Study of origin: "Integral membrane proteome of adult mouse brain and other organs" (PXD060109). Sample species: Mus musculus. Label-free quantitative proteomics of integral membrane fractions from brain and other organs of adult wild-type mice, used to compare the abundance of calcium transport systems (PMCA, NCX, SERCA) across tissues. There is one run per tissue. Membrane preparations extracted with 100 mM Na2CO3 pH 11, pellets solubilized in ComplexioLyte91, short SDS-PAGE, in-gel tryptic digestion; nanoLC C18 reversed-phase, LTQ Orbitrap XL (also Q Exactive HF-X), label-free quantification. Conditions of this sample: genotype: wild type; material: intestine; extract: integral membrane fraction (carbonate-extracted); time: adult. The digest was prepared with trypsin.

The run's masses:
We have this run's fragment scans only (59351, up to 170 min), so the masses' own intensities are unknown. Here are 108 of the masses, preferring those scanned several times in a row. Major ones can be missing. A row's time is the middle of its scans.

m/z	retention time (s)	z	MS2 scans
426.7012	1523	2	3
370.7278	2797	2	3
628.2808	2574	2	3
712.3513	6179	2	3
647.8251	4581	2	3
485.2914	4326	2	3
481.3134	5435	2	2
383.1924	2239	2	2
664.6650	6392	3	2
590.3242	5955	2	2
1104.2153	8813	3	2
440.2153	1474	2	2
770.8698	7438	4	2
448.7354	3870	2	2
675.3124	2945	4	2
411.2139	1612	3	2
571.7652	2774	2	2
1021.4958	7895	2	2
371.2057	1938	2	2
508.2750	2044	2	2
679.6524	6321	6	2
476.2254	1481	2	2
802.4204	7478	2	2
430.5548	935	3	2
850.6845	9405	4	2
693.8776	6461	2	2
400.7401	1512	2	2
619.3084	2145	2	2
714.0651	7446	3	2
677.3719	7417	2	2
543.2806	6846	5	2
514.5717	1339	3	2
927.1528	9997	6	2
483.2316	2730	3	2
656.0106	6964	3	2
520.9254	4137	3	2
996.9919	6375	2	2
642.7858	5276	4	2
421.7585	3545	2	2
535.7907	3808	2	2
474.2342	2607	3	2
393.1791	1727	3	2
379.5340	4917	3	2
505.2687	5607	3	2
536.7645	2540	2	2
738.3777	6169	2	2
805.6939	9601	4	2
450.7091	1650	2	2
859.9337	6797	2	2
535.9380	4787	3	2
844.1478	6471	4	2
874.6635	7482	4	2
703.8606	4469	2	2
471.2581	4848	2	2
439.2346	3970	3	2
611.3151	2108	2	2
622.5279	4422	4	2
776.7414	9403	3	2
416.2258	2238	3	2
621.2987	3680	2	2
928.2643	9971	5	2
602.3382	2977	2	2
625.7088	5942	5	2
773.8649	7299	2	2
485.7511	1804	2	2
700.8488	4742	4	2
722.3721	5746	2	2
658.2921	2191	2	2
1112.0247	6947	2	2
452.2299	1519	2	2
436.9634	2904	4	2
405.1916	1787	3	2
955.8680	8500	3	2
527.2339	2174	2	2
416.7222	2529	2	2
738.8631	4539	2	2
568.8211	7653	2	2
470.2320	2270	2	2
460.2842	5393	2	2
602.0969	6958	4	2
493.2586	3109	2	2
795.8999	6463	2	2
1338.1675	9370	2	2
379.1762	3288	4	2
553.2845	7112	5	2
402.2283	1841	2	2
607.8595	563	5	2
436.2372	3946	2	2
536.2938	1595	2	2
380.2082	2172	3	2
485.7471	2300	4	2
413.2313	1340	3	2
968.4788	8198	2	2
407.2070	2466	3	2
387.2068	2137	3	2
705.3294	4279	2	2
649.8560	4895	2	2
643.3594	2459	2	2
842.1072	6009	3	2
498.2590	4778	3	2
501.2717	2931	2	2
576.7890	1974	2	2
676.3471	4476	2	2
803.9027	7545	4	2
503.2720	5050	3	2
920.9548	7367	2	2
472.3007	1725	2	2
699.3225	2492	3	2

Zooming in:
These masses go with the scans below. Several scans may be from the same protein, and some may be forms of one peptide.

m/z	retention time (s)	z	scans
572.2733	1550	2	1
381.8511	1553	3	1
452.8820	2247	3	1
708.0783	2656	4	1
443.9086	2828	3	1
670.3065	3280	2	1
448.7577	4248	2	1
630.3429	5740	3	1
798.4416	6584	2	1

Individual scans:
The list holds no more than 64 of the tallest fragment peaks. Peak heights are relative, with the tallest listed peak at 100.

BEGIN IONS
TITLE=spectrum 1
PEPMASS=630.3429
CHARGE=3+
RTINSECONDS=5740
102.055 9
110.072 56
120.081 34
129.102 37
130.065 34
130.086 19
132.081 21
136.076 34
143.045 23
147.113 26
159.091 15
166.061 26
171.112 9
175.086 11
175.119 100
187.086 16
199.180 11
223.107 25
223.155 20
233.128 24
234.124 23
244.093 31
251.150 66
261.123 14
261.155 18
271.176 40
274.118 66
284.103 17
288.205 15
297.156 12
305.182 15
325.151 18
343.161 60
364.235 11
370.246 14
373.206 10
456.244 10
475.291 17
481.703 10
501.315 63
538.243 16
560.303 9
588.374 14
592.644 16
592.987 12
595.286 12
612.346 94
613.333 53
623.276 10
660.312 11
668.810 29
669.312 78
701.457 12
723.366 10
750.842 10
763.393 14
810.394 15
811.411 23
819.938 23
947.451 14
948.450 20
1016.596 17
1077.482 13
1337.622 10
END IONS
Potential peptides:
  LHLEENHSDILLGLGTK - 0.99
From: Phosphatidylinositol glycan anchor biosynthesis, class G (Pigg, D3Z3Y1)
Ion assignments:
- 251.150: b2
- 110.072: Imm-H
- 129.102: y1-H2O
- 147.113: y1
- 819.938: y15(2+)
- 223.155: a2
- 130.086: y1-NH3
- 1016.596: y10
- 475.291: y5
- 538.243: b9(2+)
- 592.644: y16(3+)
- 305.182: y3
- 763.393: y14(2+)
- 588.374: y6
- 701.457: y7
- 364.235: b3
- 102.055: Imm-E
Probable second peptide in the scan: DWSYPYEHSYGLEGGK [z=3] - y3 261.155, y6 560.303, y7 723.366, y8 810.394, y9 947.451

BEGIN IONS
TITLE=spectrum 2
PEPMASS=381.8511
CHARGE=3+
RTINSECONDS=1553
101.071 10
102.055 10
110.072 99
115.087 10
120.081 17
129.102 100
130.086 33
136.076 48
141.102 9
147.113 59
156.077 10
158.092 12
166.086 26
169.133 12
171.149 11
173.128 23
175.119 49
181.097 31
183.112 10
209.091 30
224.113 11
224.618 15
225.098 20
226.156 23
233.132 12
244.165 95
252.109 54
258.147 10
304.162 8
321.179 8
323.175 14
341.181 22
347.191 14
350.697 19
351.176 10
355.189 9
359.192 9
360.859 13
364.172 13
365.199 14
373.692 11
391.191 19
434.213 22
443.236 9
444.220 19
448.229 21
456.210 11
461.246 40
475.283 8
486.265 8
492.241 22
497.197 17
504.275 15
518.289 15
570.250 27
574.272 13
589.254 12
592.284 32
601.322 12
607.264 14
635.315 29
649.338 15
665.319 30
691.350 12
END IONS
Potential peptides:
  HNLTADTSER - 0.99
From: Sodium/hydrogen exchanger 2 (Slc9a2, Q3ZAS0)
Ion assignments:
- 110.072: Imm-H
- 252.109: b2
- 175.119: y1
- 492.241: y4
- 448.229: b4-H2O
- 391.191: y3
- 224.618: b4-H2O(2+)
- 607.264: y5
- 158.092: y1-NH3
- 589.254: y5-H2O
- 224.113: a2
- 102.055: Imm-E
- 304.162: y2

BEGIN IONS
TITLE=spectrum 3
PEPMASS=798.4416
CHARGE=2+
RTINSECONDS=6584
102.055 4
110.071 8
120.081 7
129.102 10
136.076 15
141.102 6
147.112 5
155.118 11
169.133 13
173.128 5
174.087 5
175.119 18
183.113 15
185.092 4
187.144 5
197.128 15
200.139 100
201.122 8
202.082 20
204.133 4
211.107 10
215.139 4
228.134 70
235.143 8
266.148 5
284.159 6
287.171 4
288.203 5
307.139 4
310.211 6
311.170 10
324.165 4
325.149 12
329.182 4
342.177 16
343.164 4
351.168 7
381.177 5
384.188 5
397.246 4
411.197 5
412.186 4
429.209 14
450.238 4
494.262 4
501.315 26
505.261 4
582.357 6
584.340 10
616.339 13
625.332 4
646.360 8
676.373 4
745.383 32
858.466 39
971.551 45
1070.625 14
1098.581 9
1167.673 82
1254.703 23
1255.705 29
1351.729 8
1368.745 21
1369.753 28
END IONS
Potential peptides:
  NLNSPVLLEDNVLR - 0.99
From: Phosphatidylinositol glycan anchor biosynthesis, class G (Pigg, D3Z3Y1)
Ion assignments:
- 200.139: a2
- 1167.673: y10
- 228.134: b2
- 971.551: y8
- 858.466: y7
- 745.383: y6
- 1255.705: y11 iso1
- 1369.753: y12 iso1
- 501.315: y4
- 1254.703: y11
- 1368.745: y12
- 202.082: internal NS
- 175.119: y1
- 342.177: b3
- 197.128: internal PV
- 429.209: b4
- 1070.625: y9
- 169.133: internal PV-CO
- 616.339: y5
- 325.149: b3-NH3
- 584.340: y10(2+)
- 211.107: b2-NH3
- 1351.729: y12-NH3
- 284.159: internal SPV
- 310.211: internal PVL
- 288.203: y2
- 266.148: internal SPV-H2O
- 174.087: internal NS-CO
- 411.197: b4-H2O
- 324.165: b3-H2O
- 412.186: b4-NH3
- 625.332: b6
- 185.092: internal SP
- 397.246: internal SPVL
- 102.055: Imm-E

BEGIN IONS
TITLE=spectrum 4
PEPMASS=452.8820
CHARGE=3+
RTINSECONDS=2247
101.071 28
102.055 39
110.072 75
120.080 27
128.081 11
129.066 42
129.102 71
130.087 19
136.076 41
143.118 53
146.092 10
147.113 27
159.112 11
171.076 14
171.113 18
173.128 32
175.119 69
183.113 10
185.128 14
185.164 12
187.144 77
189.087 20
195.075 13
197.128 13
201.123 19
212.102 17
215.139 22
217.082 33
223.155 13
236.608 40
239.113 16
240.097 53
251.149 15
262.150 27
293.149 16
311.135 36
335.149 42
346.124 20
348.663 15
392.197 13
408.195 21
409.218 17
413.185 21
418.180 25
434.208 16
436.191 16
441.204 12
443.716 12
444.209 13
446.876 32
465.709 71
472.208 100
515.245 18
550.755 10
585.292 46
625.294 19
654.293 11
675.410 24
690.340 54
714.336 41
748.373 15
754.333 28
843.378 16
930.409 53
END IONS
Potential peptides:
  QQAVSEEIHC(+57.02)R - 0.99
From: Sodium/hydrogen exchanger 2 (Slc9a2, Q3ZAS0)
Ion assignments:
- 472.208: y3
- 110.072: Imm-H
- 465.709: y7(2+)
- 175.119: y1
- 930.409: y7
- 143.118: internal AV-CO
- 240.097: b2-NH3
- 585.292: y4
- 335.149: y2
- 714.336: y5
- 236.608: y3(2+)
- 102.055: Imm-E
- 311.135: b3-NH3
- 217.082: internal SE
- 446.876: p-H2O(3+)
- 101.071: a1
- 754.333: b7-H2O
- 413.185: y6-H2O(2+)
- 346.124: internal SEE
- 189.087: internal SE-CO
- 625.294: b6-H2O
- 171.113: internal AV
- 515.245: y8(2+)
- 409.218: b4-H2O
- 239.113: b2-H2O
- 843.378: y6
- 293.149: y4(2+)
- 251.149: internal IH
- 348.663: y5-H2O(2+)
- 223.155: internal IH-CO

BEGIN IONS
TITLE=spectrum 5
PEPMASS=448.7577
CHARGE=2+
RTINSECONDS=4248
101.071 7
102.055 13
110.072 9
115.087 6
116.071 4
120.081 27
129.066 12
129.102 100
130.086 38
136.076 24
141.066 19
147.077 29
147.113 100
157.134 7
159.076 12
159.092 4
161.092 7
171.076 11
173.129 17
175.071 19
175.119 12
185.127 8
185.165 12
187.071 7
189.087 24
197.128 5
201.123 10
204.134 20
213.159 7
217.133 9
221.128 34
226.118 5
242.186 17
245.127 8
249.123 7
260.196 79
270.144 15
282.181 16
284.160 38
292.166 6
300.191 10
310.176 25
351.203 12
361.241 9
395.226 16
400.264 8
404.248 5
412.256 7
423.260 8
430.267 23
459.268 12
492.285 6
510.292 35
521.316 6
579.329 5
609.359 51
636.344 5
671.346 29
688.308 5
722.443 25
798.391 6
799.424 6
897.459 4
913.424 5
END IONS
Potential peptides:
  SSIVSLYK - 0.99
From: Sodium/hydrogen exchanger 2 (Slc9a2, Q3ZAS0) (or a close relative)
Ion assignments:
- 147.113: y1
- 129.102: y1-H2O
- 609.359: y5
- 130.086: y1-NH3
- 510.292: y4
- 147.077: a2
- 722.443: y6
- 310.176: y2
- 136.076: Imm-Y
- 175.071: b2
- 282.181: internal SIV-H2O
- 270.144: b3-H2O
- 300.191: internal SIV
- 423.260: y3
- 292.166: y2-H2O
- 492.285: y4-H2O

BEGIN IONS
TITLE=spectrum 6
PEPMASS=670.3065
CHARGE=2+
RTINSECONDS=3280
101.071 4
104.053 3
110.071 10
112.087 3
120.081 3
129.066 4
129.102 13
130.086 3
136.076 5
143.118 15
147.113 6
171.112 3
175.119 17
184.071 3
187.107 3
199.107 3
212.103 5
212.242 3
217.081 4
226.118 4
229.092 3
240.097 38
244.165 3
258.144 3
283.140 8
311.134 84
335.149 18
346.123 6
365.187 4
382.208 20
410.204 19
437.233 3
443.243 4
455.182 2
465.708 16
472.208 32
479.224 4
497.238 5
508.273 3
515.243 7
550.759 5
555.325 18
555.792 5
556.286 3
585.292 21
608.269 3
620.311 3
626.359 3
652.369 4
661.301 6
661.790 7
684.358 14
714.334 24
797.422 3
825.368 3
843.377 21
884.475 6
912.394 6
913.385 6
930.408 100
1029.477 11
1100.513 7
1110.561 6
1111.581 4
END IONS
Compared with scan 4, this peptide measures about 17.03 Da lighter. The peaks in common include scan 4's y2, y3, y4, y5, y6, y7, y7(2+) and y8(2+).
Potential peptides:
  (-17.03)-QQAVSEEIHC(+57.02)R - 0.99
From: Sodium/hydrogen exchanger 2 (Slc9a2, Q3ZAS0)
Ion assignments:
- 930.408: y7
- 311.134: b3
- 240.097: b2
- 472.208: y3
- 714.334: y5
- 585.292: y4
- 843.377: y6
- 382.208: a4
- 410.204: b4
- 335.149: y2
- 175.119: y1
- 465.708: y7(2+)
- 143.118: internal AV-CO
- 1029.477: y8
- 110.071: Imm-H
- 283.140: a3
- 515.243: y8(2+)
- 1100.513: y9
- 661.790: p-NH3(2+)
- 346.123: internal SEE
- 661.301: p-H2O(2+)
- 912.394: y7-H2O
- 913.385: y7-NH3
- 550.759: y9(2+)
- 212.103: a2
- 497.238: b5
- 479.224: b5-H2O
- 217.081: internal SE
- 101.071: Imm-Q
- 187.107: internal VS
- 171.112: internal AV
- 825.368: y6-H2O
- 258.144: internal AVS
- 112.087: Imm-R-NH3
- 608.269: b6-H2O
- 455.182: y3-NH3

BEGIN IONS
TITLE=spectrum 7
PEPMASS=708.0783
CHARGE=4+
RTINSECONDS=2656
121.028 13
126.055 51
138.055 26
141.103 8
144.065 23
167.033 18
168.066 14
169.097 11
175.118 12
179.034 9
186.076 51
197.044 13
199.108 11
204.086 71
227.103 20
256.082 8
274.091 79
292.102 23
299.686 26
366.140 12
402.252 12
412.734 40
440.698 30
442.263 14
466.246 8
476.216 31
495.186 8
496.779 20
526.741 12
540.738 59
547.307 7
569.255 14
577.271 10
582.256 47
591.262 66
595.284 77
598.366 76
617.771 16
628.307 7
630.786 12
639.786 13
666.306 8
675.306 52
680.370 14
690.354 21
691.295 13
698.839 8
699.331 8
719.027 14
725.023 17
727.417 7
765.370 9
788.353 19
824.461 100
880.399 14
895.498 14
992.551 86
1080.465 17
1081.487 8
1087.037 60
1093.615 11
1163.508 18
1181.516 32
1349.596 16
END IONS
Potential peptides:
  SSARPEHDAETPAPEPVAGVR plus O-linked sugar of composition HexNAc1Hex1NeuAc1 (+656.228 Da), site not determined - 0.90
From: Phosphatidylinositol glycan anchor biosynthesis, class G (Pigg, D3Z3Y1)
Ion assignments:
- 824.461: y8
- 992.551: y10
- 274.091: NeuAc-H2O
- 598.366: y6
- 204.086: HexNAc
- 591.262: b11(2+)
- 1087.037: Y0(2+)
- 540.738: b10(2+)
- 675.306: b13(2+)
- 186.076: HexNAc-H2O
- 582.256: b11-H2O(2+)
- 412.734: y8(2+)
- 1181.516: b11
- 476.216: b9(2+)
- 440.698: b8(2+)
- 299.686: y6(2+)
- 138.055: HexNAc fragment
- 292.102: NeuAc
- 144.065: HexNAc fragment
- 496.779: y10(2+)
- 227.103: internal PE
- 788.353: b15(2+)
- 1163.508: b11-H2O
- 1080.465: b10
- 725.023: Y0(3+)
- 1349.596: b13
- 168.066: HexNAc-2H2O
- 895.498: y9
- 639.786: b12(2+)
- 175.118: y1
- 630.786: b12-H2O(2+)
- 366.140: HexHexNAc
- 199.108: internal TP
- 169.097: internal PA
- 141.103: internal PA-CO
- 666.306: b13-H2O(2+)
- 547.307: y11(2+)
- 628.307: b6

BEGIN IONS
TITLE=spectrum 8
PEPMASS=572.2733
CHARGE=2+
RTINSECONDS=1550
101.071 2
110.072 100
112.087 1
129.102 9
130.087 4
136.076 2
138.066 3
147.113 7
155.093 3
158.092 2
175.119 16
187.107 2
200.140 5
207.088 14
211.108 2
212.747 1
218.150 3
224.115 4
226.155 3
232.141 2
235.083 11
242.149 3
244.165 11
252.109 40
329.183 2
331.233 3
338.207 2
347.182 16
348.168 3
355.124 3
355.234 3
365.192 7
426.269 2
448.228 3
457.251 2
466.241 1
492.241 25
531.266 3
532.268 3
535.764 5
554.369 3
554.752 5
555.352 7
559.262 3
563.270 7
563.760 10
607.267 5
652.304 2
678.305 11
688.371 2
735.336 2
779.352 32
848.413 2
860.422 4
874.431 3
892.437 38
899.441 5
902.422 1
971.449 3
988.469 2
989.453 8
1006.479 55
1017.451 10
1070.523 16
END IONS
Same neutral mass as scan 2, in a different charge state and at about the same time. The peaks in common include scan 2's b2, y1, y4 and y5.
Potential peptides:
  HNLTADTSER - 0.99
From: Sodium/hydrogen exchanger 2 (Slc9a2, Q3ZAS0)
Ion assignments:
- 110.072: Imm-H
- 1006.479: y9
- 252.109: b2
- 892.437: y8
- 779.352: y7
- 492.241: y4
- 175.119: y1
- 347.182: b3-H2O
- 678.305: y6
- 235.083: b2-NH3
- 563.760: p-NH3(2+)
- 989.453: y9-NH3
- 563.270: p-H2O(2+)
- 365.192: b3
- 607.267: y5
- 224.115: a2
- 448.228: b4-H2O
- 348.168: b3-NH3
- 874.431: y8-H2O
- 158.092: y1-NH3
- 652.304: b6
- 988.469: y9-H2O
- 735.336: b7-H2O
- 329.183: internal NLT
- 466.241: b4
- 112.087: Imm-R-NH3

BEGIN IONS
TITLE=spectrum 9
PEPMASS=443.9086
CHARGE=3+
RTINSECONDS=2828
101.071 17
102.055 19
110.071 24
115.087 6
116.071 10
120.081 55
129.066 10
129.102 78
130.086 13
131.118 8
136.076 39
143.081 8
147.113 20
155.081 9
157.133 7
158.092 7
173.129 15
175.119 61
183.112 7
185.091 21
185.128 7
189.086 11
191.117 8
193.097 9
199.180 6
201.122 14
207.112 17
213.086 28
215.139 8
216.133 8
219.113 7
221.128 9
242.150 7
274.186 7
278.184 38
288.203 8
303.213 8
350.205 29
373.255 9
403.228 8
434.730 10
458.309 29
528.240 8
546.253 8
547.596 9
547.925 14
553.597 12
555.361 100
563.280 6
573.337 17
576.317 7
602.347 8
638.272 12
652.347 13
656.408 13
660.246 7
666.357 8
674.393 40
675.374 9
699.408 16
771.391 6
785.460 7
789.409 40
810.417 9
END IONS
Potential peptides:
  SKDGGTQTPGLLR - 0.99
From: Sodium/hydrogen exchanger 2 (Slc9a2, Q3ZAS0)
Ion assignments:
- 555.361: y5
- 175.119: y1
- 278.184: y5(2+)
- 458.309: y4
- 101.071: Imm-Q
- 656.408: y6
- 528.240: b6-H2O
- 546.253: b6
- 216.133: b2
- 288.203: y2
- 158.092: y1-NH3

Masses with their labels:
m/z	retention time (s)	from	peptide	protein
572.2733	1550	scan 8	HNLTADTSER	Slc9a2
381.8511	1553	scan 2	HNLTADTSER	Slc9a2
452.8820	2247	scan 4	QQAVSEEIHC(+57.02)R	Slc9a2
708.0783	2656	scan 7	SSARPEHDAETPAPEPVAGVR, carrying O-linked sugar of composition HexNAc1Hex1NeuAc1 (+656.228 Da) at an undetermined site	Pigg
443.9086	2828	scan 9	SKDGGTQTPGLLR	Slc9a2
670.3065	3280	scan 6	(-17.03)-QQAVSEEIHC(+57.02)R	Slc9a2
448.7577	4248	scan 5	SSIVSLYK	Slc9a2 (or a close relative)
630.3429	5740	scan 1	LHLEENHSDILLGLGTK	Pigg
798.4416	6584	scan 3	NLNSPVLLEDNVLR	Pigg

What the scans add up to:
- Scans 1, 3 and 7: 3 peptides of Phosphatidylinositol glycan anchor biosynthesis, class G (Pigg, D3Z3Y1). These scans cover residues 34-54, 136-149 and 391-407 of its 983 residues.
- Scans 2, 4, 5, 6, 8 and 9: 4 peptides of Sodium/hydrogen exchanger 2 (Slc9a2, Q3ZAS0). These scans cover residues 496-506, 551-558, 623-632 and 753-765 of its 814 residues. 1 of the peptides could also come from a close relative.